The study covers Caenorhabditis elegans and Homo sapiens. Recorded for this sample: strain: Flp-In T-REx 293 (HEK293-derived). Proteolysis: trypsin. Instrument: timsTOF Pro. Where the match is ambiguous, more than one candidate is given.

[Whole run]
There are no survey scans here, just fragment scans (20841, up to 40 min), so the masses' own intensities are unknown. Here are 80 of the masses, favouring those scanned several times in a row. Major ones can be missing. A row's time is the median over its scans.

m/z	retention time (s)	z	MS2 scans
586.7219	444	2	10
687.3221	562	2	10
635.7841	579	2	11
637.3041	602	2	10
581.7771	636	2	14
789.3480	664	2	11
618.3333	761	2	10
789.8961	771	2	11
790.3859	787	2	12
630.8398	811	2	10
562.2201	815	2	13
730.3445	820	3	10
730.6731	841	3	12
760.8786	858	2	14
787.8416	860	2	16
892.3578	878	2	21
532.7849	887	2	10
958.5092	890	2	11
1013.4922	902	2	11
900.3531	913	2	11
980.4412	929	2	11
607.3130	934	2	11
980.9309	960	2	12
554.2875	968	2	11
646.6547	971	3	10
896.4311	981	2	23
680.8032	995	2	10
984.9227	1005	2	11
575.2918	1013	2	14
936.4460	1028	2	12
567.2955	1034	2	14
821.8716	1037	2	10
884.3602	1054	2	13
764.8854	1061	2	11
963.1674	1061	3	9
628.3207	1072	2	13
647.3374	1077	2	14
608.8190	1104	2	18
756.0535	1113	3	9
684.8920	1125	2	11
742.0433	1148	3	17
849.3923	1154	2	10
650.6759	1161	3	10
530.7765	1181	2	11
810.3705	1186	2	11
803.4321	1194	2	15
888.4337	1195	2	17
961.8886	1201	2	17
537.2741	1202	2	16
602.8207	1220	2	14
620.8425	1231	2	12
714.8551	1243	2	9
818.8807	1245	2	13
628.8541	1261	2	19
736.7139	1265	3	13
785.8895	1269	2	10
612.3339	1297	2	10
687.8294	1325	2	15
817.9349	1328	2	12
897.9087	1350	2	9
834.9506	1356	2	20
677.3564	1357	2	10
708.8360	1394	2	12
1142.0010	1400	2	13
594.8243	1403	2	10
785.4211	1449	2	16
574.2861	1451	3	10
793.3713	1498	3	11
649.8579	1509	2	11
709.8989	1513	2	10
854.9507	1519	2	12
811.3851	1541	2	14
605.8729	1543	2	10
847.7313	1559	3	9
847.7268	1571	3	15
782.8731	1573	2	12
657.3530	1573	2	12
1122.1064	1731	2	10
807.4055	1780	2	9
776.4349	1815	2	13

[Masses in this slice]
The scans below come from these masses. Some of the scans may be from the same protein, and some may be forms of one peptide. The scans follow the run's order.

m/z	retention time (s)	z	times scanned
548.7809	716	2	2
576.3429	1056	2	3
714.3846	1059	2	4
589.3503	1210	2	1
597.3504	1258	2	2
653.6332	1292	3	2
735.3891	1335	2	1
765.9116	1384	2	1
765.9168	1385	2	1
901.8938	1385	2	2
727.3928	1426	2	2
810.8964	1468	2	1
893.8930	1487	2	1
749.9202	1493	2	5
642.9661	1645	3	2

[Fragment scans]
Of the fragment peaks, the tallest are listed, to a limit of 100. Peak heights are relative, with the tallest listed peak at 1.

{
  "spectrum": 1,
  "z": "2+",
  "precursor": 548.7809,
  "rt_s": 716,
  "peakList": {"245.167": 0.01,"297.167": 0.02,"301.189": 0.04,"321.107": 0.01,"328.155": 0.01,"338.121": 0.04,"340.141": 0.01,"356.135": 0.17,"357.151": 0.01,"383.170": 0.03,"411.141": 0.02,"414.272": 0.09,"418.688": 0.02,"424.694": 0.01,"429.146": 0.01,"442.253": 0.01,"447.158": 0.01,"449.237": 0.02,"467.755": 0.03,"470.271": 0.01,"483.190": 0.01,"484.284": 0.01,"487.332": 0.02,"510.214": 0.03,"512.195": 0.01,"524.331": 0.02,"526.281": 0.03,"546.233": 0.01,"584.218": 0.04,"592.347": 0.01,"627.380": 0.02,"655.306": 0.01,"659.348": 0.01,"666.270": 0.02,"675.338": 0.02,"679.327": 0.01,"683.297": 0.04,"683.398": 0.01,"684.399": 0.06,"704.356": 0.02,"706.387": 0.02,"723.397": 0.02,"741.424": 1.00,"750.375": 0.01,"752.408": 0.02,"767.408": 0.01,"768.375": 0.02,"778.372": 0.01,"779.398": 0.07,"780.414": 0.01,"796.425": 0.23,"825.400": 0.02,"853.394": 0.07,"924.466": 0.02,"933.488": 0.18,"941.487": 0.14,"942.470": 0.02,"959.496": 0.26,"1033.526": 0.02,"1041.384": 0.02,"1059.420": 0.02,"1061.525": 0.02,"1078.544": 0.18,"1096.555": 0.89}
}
Peak labels:
741.424: y6
959.496: y8 +SM
356.135: b3 +HSM
941.487: y8-18
942.470: y8-17
1096.555: precursor
340.141: internal AHM
Possible identities:
- HSMKAHMVR	0.30
- something unlisted	0.70
From: Zinc finger protein ZXDC (ZXDC, Q2QGD7, Homo sapiens), if the peptide is right

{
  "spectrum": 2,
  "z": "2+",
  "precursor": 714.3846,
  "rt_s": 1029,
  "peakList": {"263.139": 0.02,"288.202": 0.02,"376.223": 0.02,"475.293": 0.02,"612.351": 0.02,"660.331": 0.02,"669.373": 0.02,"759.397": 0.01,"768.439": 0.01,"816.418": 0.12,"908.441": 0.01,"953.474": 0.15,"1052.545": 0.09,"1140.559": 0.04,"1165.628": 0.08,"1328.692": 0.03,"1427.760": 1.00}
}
Peak labels:
288.202: y2 +LR
660.331: y5 +QED
759.397: y6 +V
816.418: y7 +G
953.474: y8 +H
1052.545: y9 +V
1165.628: y10 +I
1328.692: y11 +Y
263.139: b2 +VY
376.223: b3 +I
475.293: b4 +V
612.351: b5 +H
669.373: b6 +G
768.439: b7 +V
1140.559: b10 +QED
1427.760: precursor
Possible identities:
- VYIVHGVQEDLR	0.99
From: Exosome complex component RRP42 (EXOSC7, Q15024, Homo sapiens)

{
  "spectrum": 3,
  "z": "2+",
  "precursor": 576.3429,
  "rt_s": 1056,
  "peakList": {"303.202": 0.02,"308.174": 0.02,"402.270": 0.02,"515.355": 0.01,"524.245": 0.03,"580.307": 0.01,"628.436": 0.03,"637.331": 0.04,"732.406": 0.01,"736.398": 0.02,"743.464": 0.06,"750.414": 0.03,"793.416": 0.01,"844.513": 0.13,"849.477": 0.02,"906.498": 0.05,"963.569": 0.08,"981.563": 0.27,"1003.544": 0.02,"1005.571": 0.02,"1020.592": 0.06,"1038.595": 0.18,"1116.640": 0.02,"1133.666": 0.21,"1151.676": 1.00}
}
Peak labels:
303.202: y3 +GVK
402.270: y4 +V
515.355: y5 +L
628.436: y6 +I
743.464: y7 +D
844.513: y8 +T
981.563: y9 +H
1038.595: y10 +G
308.174: b3 +LGH
524.245: b5 +TD
637.331: b6 +I
750.414: b7 +L
849.477: b8 +V
906.498: b9 +G
1005.571: b10 +V
963.569: y9-18
1020.592: y10-18
732.406: b7-18
1151.676: precursor
Possible identities:
- LGHTDILVGVK	0.99
From: Exosome complex component RRP42 (EXOSC7, Q15024, Homo sapiens)

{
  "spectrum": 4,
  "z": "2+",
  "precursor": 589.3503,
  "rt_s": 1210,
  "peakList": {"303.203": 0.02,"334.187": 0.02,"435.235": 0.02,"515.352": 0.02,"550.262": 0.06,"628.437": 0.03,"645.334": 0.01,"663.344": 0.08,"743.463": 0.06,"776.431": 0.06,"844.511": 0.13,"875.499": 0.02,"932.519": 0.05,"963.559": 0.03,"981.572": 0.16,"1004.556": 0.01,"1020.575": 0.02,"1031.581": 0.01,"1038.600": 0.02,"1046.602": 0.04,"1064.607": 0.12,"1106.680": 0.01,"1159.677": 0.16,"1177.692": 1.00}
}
Against scan 3, this peptide measures about 26.01 Da heavier. Shared peaks include that scan's y3, y5, y6, y7, y8, y9 and y10. Shifted by that mass: that scan's b3 to 334.187, b5 to 550.262, b6 to 663.344, b7 to 776.431, b8 to 875.499.
Peak labels:
303.203: y3 +GVK
515.352: y5 +LV
628.437: y6 +I
743.463: y7 +D
844.511: y8 +T
981.572: y9 +H
1038.600: y10 +G
334.187: b3 +[+26.0157]-LGH
435.235: b4 +T
550.262: b5 +D
663.344: b6 +I
776.431: b7 +L
875.499: b8 +V
932.519: b9 +G
1031.581: b10 +V
963.559: y9-18
1020.575: y10-18
645.334: b6-18
1177.692: precursor
Possible identities:
- [+26.0157]-LGHTDILVGVK	0.55
- something unlisted	0.45
From: Exosome complex component RRP42 (EXOSC7, Q15024, Homo sapiens), if the peptide is right

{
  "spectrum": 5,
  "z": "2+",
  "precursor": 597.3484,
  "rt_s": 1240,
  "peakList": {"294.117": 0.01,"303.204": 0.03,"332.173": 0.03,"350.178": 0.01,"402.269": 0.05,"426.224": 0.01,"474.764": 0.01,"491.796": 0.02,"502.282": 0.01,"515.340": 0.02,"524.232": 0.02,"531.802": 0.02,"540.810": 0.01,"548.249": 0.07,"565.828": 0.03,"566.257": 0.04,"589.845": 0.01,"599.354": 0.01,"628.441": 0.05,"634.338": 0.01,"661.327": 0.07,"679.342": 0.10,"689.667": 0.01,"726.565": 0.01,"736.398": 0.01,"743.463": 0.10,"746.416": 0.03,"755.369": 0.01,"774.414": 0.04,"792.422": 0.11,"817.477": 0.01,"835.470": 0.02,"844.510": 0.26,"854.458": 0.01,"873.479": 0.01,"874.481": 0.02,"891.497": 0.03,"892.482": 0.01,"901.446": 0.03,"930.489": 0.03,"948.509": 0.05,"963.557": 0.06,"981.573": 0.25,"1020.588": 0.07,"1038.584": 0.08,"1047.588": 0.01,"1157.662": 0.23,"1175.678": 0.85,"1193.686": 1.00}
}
Compared with scan 3, this peptide measures about 42.01 Da heavier. Shared peaks include that scan's y3, y4, y6, y7, y8, y9 and y10. Moved by the same mass: that scan's b3 to 350.178, b5 to 566.257, b6 to 679.342, b7 to 792.422, b8 to 891.497.
Peak labels:
303.204: y3 +GVK
402.269: y4 +V
628.441: y6 +IL
743.463: y7 +D
844.510: y8 +T
981.573: y9 +H
1038.584: y10 +G
350.178: b3 +[+42.0106]-LGH
566.257: b5 +TD
679.342: b6 +I
792.422: b7 +L
891.497: b8 +V
948.509: b9 +G
474.764: b9(2+)
1047.588: b10 +V
963.557: y9-18
1020.588: y10-18
332.173: b3-18
548.249: b5-18
661.327: b6-18
774.414: b7-18
873.479: b8-18
930.489: b9-18
1193.686: precursor
Possible identities:
- [+42.0106]-LGHTDILVGVK	0.80
- something unlisted	0.20
From: Exosome complex component RRP42 (EXOSC7, Q15024, Homo sapiens), if the peptide is right

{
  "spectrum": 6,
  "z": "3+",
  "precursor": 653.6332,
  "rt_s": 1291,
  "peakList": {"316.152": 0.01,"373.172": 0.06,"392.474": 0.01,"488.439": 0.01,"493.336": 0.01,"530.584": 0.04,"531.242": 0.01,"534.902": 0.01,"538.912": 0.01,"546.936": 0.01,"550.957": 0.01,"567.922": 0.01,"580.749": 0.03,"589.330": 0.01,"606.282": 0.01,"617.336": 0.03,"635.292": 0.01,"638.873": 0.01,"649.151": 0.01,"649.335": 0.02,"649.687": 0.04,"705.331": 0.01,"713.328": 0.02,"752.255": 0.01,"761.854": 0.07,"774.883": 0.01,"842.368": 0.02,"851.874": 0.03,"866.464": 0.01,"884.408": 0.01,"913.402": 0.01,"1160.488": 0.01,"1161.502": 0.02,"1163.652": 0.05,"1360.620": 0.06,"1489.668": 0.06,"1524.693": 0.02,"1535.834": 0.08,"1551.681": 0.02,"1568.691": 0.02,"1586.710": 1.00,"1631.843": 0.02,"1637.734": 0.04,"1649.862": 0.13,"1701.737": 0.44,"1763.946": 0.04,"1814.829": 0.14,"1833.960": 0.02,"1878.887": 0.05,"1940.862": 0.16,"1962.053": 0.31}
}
Peak labels:
884.408: y7
1160.488: y9 +FE
580.749: y9(2+)
1360.620: y11 +SI
1489.668: y12 +E
1586.710: y13 +P
1701.737: y14 +D
567.922: y14(3+)
1814.829: y15 +L
373.172: b4
1568.691: y13-18
1637.734: y14-64
842.368: y14-18(2+)
316.152: internal SLD
Possible identities:
- GSLDPESIFEM[+15.9949]M[+15.9949]ETGKR	0.90
From: Exosome complex component RRP42 (EXOSC7, Q15024, Homo sapiens)

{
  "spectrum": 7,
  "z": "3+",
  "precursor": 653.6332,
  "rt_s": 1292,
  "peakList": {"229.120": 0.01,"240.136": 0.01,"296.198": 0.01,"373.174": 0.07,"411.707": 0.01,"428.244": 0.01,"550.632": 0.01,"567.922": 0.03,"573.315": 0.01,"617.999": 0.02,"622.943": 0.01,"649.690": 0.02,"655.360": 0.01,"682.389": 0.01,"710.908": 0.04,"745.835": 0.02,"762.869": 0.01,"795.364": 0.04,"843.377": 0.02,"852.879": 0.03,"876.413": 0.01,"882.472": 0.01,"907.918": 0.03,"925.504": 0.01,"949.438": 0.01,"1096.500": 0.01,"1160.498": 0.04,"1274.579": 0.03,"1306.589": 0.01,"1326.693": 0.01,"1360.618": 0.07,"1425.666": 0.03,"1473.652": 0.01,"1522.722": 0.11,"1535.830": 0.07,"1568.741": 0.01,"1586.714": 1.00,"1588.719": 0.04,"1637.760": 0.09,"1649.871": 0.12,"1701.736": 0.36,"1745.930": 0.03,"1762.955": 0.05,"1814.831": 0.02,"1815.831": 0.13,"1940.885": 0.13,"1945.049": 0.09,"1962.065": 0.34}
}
The same precursor as scan 6 and at about the same time. Shared peaks include that scan's b4, y9, y11, y13, y14, y14(3+) and y15.
Peak labels:
1160.498: y9
1360.618: y11 +SI
1586.714: y13 +PE
1701.736: y14 +D
567.922: y14(3+)
1814.831: y15 +L
907.918: y15(2+)
373.174: b4
949.438: y8-64
1096.500: y9-64
1425.666: y12-64
1522.722: y13-64
240.136: b3-18
Possible identities:
- GSLDPESIFEM[+15.9949]M[+15.9949]ETGKR	0.90
From: Exosome complex component RRP42 (EXOSC7, Q15024, Homo sapiens)

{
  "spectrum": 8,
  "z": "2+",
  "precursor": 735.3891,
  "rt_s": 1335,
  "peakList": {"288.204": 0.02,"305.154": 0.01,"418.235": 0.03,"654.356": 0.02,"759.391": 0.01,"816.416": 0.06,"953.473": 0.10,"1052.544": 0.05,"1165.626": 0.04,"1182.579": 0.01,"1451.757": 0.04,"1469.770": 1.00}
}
Relative to scan 2, the neutral mass is about 42.01 Da heavier. Shared peaks include that scan's y2, y6, y7, y8, y9 and y10. Moved by the same mass: that scan's b2 to 305.154, b3 to 418.235, b5 to 654.356, b10 to 1182.579.
Peak labels:
288.204: y2 +LR
759.391: y6
816.416: y7 +G
953.473: y8 +H
1052.544: y9 +V
1165.626: y10 +I
305.154: b2 +[+42.0106]-VY
418.235: b3 +I
654.356: b5 +VH
1182.579: b10
1469.770: precursor
Possible identities:
- [+42.0106]-VYIVHGVQEDLR	0.85
- something unlisted	0.15
From: Exosome complex component RRP42 (EXOSC7, Q15024, Homo sapiens)

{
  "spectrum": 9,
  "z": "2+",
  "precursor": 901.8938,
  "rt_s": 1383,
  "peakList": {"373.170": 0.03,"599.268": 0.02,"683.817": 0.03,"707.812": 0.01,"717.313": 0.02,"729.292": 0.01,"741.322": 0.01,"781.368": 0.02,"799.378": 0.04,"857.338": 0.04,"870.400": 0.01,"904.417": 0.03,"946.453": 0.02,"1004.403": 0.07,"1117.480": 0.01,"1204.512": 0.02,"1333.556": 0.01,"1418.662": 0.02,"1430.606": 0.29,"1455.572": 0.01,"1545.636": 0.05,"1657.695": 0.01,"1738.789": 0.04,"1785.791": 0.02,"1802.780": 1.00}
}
Compared with scan 6, this peptide measures about 156.10 Da lighter. Recurring here: scan 6's b4. Moved by the same mass: scan 6's y9 to 1004.403 (y8 here), y11 to 1204.512 (y10 here), y12 to 1333.556 (y11 here), y13 to 1430.606 (y12 here), y14 to 1545.636 (y13 here).
Peak labels:
857.338: y7
1004.403: y8 +F
1117.480: y9 +I
1204.512: y10 +S
1333.556: y11 +E
1430.606: y12 +P
1545.636: y13 +D
373.170: b4
599.268: b6 +PE
799.378: b8 +SI
946.453: b9 +F
781.368: b8-18
1802.780: precursor
Possible identities:
- GSLDPESIFEM[+15.9949]M[+15.9949]ETGK	0.90
From: Exosome complex component RRP42 (EXOSC7, Q15024, Homo sapiens)

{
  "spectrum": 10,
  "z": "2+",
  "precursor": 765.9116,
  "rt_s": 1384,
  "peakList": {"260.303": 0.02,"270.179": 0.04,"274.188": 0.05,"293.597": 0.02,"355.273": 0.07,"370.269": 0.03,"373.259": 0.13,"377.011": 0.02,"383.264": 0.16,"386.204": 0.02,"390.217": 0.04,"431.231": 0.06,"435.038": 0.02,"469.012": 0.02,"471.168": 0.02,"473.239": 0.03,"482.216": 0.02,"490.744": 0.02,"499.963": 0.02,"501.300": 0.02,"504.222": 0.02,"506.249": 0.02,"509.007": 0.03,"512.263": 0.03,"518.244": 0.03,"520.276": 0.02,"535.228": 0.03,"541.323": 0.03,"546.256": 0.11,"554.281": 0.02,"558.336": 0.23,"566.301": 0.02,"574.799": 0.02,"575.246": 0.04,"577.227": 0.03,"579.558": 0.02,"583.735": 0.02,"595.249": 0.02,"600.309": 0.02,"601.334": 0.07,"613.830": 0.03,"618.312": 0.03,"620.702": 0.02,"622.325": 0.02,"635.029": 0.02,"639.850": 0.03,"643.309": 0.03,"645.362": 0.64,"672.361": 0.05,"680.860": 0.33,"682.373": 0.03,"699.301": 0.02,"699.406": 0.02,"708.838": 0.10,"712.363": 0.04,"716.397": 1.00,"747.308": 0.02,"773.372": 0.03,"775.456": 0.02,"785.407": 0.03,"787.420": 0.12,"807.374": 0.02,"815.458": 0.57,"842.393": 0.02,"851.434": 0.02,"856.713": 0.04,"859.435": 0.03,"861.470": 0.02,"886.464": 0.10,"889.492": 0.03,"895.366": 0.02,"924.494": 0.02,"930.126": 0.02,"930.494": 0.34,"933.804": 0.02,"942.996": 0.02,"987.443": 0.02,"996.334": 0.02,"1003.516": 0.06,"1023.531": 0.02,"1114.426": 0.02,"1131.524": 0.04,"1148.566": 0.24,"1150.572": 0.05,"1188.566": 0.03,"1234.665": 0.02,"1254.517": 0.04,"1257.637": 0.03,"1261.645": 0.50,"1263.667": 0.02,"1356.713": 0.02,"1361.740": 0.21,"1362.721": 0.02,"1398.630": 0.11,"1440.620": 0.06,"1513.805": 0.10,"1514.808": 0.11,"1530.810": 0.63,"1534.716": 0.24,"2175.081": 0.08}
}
Peak labels:
274.188: y2 +VR
373.259: y3 +V
558.336: y5 +GQ
645.362: y6 +S
716.397: y7 +A
815.458: y8 +V
930.494: y9 +D
1148.566: y10 +W[+31.9898]
574.799: y10(2+)
1261.645: y11 +L
680.860: y12(2+) +V
270.179: b3 +AVV
383.264: b4 +L
601.334: b5 +W[+31.9898]
886.464: b8 +DVA
1257.637: b12
1356.713: b13 +V
1131.524: y10-17
622.325: y11-18(2+)
672.361: y12-17(2+)
431.231: internal VLW[+31.9898]
546.256: internal VLW[+31.9898]D
Possible identities:
- AVVLW[+31.9898]DVASGQVVR	0.90
From: WD repeat domain-containing protein 83 (WDR83, Q9BRX9, Homo sapiens)

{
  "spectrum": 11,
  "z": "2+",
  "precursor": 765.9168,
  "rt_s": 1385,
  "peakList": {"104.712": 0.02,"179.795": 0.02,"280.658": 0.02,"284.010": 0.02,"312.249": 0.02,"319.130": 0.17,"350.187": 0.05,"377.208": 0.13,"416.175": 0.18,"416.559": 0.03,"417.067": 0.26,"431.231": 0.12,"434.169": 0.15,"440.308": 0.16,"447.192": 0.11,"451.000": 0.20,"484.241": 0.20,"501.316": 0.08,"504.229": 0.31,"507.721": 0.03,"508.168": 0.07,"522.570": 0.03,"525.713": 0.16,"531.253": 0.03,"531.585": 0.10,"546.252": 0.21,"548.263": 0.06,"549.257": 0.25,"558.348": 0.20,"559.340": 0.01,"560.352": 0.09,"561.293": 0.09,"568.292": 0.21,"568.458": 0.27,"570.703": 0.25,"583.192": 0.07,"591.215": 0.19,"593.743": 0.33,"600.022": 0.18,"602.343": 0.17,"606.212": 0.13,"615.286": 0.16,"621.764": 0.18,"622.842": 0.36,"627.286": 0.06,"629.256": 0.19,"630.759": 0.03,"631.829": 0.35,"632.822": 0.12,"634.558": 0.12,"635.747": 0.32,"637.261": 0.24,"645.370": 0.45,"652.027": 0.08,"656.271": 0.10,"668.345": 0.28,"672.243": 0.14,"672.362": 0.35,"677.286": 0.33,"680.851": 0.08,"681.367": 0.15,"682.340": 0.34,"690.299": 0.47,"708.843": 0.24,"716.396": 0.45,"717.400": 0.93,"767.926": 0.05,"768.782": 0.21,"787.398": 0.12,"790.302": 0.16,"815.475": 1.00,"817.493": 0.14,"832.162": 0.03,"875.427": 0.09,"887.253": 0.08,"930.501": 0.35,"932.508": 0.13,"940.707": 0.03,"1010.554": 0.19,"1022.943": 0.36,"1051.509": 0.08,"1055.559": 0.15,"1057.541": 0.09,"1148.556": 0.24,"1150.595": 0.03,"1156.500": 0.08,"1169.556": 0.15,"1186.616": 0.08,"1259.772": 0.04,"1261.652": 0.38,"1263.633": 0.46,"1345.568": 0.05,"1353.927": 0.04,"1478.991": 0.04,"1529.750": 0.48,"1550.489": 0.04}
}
Same precursor as scan 10 and at about the same time. Shared peaks include that scan's y6, y7, y8, y9, y10, y11 and y12(2+).
Peak labels:
501.316: y4
645.370: y6 +SG
716.396: y7 +A
815.475: y8 +V
930.501: y9 +D
1148.556: y10 +W[+31.9898]
1261.652: y11 +L
680.851: y12(2+) +V
350.187: y7-17(2+)
672.362: y12-17(2+)
Possible identities:
- AVVLW[+31.9898]DVASGQVVR	0.90
From: WD repeat domain-containing protein 83 (WDR83, Q9BRX9, Homo sapiens)

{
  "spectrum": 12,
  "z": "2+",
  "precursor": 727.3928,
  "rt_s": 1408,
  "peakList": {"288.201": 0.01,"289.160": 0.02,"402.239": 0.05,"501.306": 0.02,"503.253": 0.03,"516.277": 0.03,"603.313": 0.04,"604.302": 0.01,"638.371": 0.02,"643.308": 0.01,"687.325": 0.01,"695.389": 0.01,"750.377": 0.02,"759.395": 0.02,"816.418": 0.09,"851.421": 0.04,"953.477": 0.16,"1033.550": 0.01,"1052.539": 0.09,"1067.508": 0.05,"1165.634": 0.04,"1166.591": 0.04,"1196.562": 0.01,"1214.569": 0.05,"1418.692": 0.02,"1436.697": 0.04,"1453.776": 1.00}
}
Relative to scan 2, the neutral mass is about 26.02 Da heavier. The peaks in common include scan 2's y2, y6, y7, y8, y9 and y10. Moved by the same mass: scan 2's b2 to 289.160, b3 to 402.239, b4 to 501.306, b5 to 638.371, b6 to 695.389.
Peak labels:
288.201: y2 +LR
759.395: y6
816.418: y7 +G
953.477: y8 +H
1052.539: y9 +V
1165.634: y10 +I
289.160: b2 +[+26.0157]-VY
402.239: b3 +I
501.306: b4 +V
638.371: b5 +H
695.389: b6 +G
1166.591: b10
643.308: y5-17
1033.550: b9-18
1453.776: precursor
Possible identities:
- [+26.0157]-VYIVHGVQEDLR	0.85
- something unlisted	0.15
From: Exosome complex component RRP42 (EXOSC7, Q15024, Homo sapiens)

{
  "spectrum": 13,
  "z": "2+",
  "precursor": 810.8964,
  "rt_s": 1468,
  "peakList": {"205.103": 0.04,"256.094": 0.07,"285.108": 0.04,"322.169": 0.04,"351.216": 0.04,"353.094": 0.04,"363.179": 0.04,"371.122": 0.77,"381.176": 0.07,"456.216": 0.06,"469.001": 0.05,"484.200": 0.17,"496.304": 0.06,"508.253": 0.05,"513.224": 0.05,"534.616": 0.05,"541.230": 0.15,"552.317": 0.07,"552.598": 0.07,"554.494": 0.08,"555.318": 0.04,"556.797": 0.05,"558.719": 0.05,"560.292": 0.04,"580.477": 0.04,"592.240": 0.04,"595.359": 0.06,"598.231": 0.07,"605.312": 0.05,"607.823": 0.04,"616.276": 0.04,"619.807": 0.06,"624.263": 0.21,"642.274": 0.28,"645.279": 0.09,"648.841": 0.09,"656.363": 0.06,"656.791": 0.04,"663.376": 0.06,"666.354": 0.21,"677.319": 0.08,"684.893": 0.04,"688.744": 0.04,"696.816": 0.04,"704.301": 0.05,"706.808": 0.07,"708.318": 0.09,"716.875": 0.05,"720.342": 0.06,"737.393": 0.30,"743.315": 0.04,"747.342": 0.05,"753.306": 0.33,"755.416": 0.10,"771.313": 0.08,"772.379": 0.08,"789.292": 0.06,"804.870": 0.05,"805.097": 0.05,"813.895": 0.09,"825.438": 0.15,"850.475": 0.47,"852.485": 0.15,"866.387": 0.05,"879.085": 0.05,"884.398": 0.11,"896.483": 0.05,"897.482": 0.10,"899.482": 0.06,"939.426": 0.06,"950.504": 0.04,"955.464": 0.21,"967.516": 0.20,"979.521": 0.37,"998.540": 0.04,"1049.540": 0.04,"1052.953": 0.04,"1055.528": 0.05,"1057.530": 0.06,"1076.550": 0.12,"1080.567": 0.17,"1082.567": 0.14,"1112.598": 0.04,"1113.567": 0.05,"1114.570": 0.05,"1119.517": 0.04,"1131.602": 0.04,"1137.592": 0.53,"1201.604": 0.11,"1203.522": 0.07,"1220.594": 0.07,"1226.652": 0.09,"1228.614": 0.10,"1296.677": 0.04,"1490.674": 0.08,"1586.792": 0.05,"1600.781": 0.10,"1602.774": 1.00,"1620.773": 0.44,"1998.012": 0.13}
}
Peak labels:
552.317: y4
666.354: y5 +N
737.393: y6 +A
850.475: y7 +I
979.521: y8 +E
1080.567: y9 +T
1137.592: y10 +G
256.094: b3 +[+26.0157]-GGD
371.122: b4 +D
484.200: b5 +L
541.230: b6 +G
642.274: b7 +T
771.313: b8 +E
884.398: b9 +I
560.292: y10-18(2+)
624.263: b7-18
753.306: b8-18
866.387: b9-18
743.315: a8
Possible identities:
- [+26.0157]-GGDDLGTEIANTLYR	0.90
From: Exosome complex component RRP42 (EXOSC7, Q15024, Homo sapiens)

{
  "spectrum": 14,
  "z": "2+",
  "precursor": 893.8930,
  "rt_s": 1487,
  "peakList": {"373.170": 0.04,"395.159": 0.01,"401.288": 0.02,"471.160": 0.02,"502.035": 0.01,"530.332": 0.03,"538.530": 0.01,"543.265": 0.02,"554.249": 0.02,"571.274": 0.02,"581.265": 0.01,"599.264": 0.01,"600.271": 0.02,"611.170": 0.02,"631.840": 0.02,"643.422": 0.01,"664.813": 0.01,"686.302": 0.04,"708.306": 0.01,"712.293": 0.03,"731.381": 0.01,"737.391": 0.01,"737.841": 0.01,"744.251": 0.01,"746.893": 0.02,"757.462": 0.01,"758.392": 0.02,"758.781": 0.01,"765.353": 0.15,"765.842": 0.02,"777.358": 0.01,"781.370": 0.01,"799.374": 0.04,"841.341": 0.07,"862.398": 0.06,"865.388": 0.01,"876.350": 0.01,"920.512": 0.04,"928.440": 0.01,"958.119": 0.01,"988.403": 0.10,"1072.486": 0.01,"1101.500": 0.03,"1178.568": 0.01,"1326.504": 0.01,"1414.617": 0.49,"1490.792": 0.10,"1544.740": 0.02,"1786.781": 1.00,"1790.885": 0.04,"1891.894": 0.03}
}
Compared with scan 9, the neutral mass is about 16.00 Da lighter. Shared peaks include that scan's b4, b6 and b8. Moved by the same mass: scan 9's y7 to 841.341, y8 to 988.403, y9 to 1101.500, y12 to 1414.617.
Peak labels:
581.265: y5
712.293: y6 +M
841.341: y7 +E
988.403: y8 +F
1101.500: y9 +I
1414.617: y12 +PES
865.388: y15(2+) +SLD
373.170: b4
599.264: b6 +PE
686.302: b7 +S
799.374: b8 +I
781.370: b8-18
928.440: b9-18
571.274: a6
1786.781: precursor
Possible identities:
- GSLDPESIFEMM[+15.9949]ETGK	0.70
- GSLDPESIFEM[+15.9949]METGK	0.25
From: Exosome complex component RRP42 (EXOSC7, Q15024, Homo sapiens)

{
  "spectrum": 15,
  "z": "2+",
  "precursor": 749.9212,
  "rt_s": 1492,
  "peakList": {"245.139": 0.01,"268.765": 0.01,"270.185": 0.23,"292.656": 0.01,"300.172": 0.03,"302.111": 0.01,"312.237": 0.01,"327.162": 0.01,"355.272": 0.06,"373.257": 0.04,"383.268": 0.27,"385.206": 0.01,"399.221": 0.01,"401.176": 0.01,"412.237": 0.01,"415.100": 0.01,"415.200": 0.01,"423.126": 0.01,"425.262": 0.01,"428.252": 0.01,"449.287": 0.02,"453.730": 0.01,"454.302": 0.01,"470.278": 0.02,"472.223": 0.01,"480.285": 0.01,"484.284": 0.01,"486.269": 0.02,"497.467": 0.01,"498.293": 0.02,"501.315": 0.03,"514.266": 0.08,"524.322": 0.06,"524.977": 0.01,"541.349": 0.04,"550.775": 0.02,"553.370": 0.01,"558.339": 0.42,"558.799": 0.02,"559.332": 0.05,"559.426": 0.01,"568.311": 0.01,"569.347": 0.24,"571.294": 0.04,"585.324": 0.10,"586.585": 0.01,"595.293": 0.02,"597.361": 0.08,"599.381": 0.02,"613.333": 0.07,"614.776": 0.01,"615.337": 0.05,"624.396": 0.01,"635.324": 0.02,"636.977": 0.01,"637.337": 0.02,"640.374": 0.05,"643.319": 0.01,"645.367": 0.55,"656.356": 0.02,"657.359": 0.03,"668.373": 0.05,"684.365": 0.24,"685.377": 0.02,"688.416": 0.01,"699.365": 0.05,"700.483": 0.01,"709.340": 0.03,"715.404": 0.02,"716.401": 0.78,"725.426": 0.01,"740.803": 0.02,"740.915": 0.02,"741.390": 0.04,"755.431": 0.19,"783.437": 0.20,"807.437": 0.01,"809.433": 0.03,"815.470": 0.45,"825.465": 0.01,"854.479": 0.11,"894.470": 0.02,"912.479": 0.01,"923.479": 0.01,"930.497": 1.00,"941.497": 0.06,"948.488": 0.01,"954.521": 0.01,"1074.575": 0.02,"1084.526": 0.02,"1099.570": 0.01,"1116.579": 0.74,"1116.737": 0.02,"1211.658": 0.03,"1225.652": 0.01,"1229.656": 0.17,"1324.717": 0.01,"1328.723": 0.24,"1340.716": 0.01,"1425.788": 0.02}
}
Compared with scan 10, this peptide measures about 31.98 Da lighter. Recurring here: scan 10's b3, b4, y3, y5, y6, y7, y8 and y9. Moved by the same mass: scan 10's b5 to 569.347, b8 to 854.479, b12 to 1225.652, b13 to 1324.717, y10 to 1116.579.
Peak labels:
373.257: y3 +VVR
501.315: y4 +Q
558.339: y5 +G
645.367: y6 +S
716.401: y7 +A
815.470: y8 +V
930.497: y9 +D
1116.579: y10 +W
558.799: y10(2+)
1229.656: y11 +L
615.337: y11(2+)
1328.723: y12 +V
270.185: b3 +AVV
383.268: b4 +L
569.347: b5 +W
684.365: b6 +D
783.437: b7 +V
854.479: b8 +A
941.497: b9 +S
1225.652: b12 +GQV
1324.717: b13 +V
484.284: y4-17
699.365: y7-17
912.479: y9-18
1099.570: y10-17
1211.658: y11-18
656.356: y12-17(2+)
355.272: a4
541.349: a5
740.915: precursor-18(2+)
300.172: internal LW
302.111: internal WD
415.200: internal LWD
514.266: internal VLWD
Possible identities:
- AVVLWDVASGQVVR	0.99
From: WD repeat domain-containing protein 83 (WDR83, Q9BRX9, Homo sapiens)

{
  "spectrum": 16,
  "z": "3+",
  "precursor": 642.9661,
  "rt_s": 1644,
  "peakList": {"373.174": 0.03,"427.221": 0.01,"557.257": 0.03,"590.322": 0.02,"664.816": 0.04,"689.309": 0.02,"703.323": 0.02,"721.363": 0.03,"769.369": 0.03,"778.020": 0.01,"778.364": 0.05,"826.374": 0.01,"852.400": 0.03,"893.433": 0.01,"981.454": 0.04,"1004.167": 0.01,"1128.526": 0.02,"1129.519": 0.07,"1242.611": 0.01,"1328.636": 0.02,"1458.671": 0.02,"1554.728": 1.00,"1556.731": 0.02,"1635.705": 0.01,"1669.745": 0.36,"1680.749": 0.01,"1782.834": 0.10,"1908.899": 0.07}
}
Relative to scan 6, this peptide measures about 32.00 Da lighter. Recurring here: that scan's b4. Shifted by that mass, divided by the ion's charge: scan 6's y7 to 852.400, y11 to 1328.636, y13 to 1554.728, y14 to 1669.745, y14(3+) to 557.257.
Peak labels:
590.322: y5
721.363: y6 +M
852.400: y7 +M
981.454: y8 +E
1128.526: y9 +F
1328.636: y11 +SI
664.816: y11(2+)
1554.728: y13 +PE
1669.745: y14 +D
557.257: y14(3+)
1782.834: y15 +L
373.174: b4
769.369: y13-17(2+)
826.374: y14-18(2+)
703.323: internal PESIFE
Possible identities:
- GSLDPESIFEMMETGKR	0.99
From: Exosome complex component RRP42 (EXOSC7, Q15024, Homo sapiens)

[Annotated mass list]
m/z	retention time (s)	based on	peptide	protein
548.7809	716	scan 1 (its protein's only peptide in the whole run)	HSMKAHMVR (only a guess)	ZXDC, if the peptide is right (rests on one peptide)
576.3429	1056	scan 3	LGHTDILVGVK	EXOSC7
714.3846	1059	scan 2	VYIVHGVQEDLR	EXOSC7
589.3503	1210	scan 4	[+26.0157]-LGHTDILVGVK (uncertain)	EXOSC7, if the peptide is right
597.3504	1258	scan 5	[+42.0106]-LGHTDILVGVK (uncertain)	EXOSC7, if the peptide is right
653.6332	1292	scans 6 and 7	GSLDPESIFEM[+15.9949]M[+15.9949]ETGKR	EXOSC7
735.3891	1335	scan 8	[+42.0106]-VYIVHGVQEDLR	EXOSC7
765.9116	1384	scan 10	AVVLW[+31.9898]DVASGQVVR	WDR83
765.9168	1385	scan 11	AVVLW[+31.9898]DVASGQVVR	WDR83
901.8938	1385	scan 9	GSLDPESIFEM[+15.9949]M[+15.9949]ETGK	EXOSC7
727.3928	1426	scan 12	[+26.0157]-VYIVHGVQEDLR	EXOSC7
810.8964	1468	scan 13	[+26.0157]-GGDDLGTEIANTLYR	EXOSC7
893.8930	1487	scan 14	GSLDPESIFEMM[+15.9949]ETGK (site uncertain)	EXOSC7
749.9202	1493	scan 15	AVVLWDVASGQVVR	WDR83
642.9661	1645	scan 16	GSLDPESIFEMMETGKR	EXOSC7

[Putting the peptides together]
- Scans 2, 3, 6, 7, 8, 9, 12, 13, 14 and 16: 5 peptides of Exosome complex component RRP42 (EXOSC7, Q15024, Homo sapiens). These scans cover residues 12-23, 53-63, 97-111 and 245-261 of its 291 residues. Scans 4 and 5 may belong here too.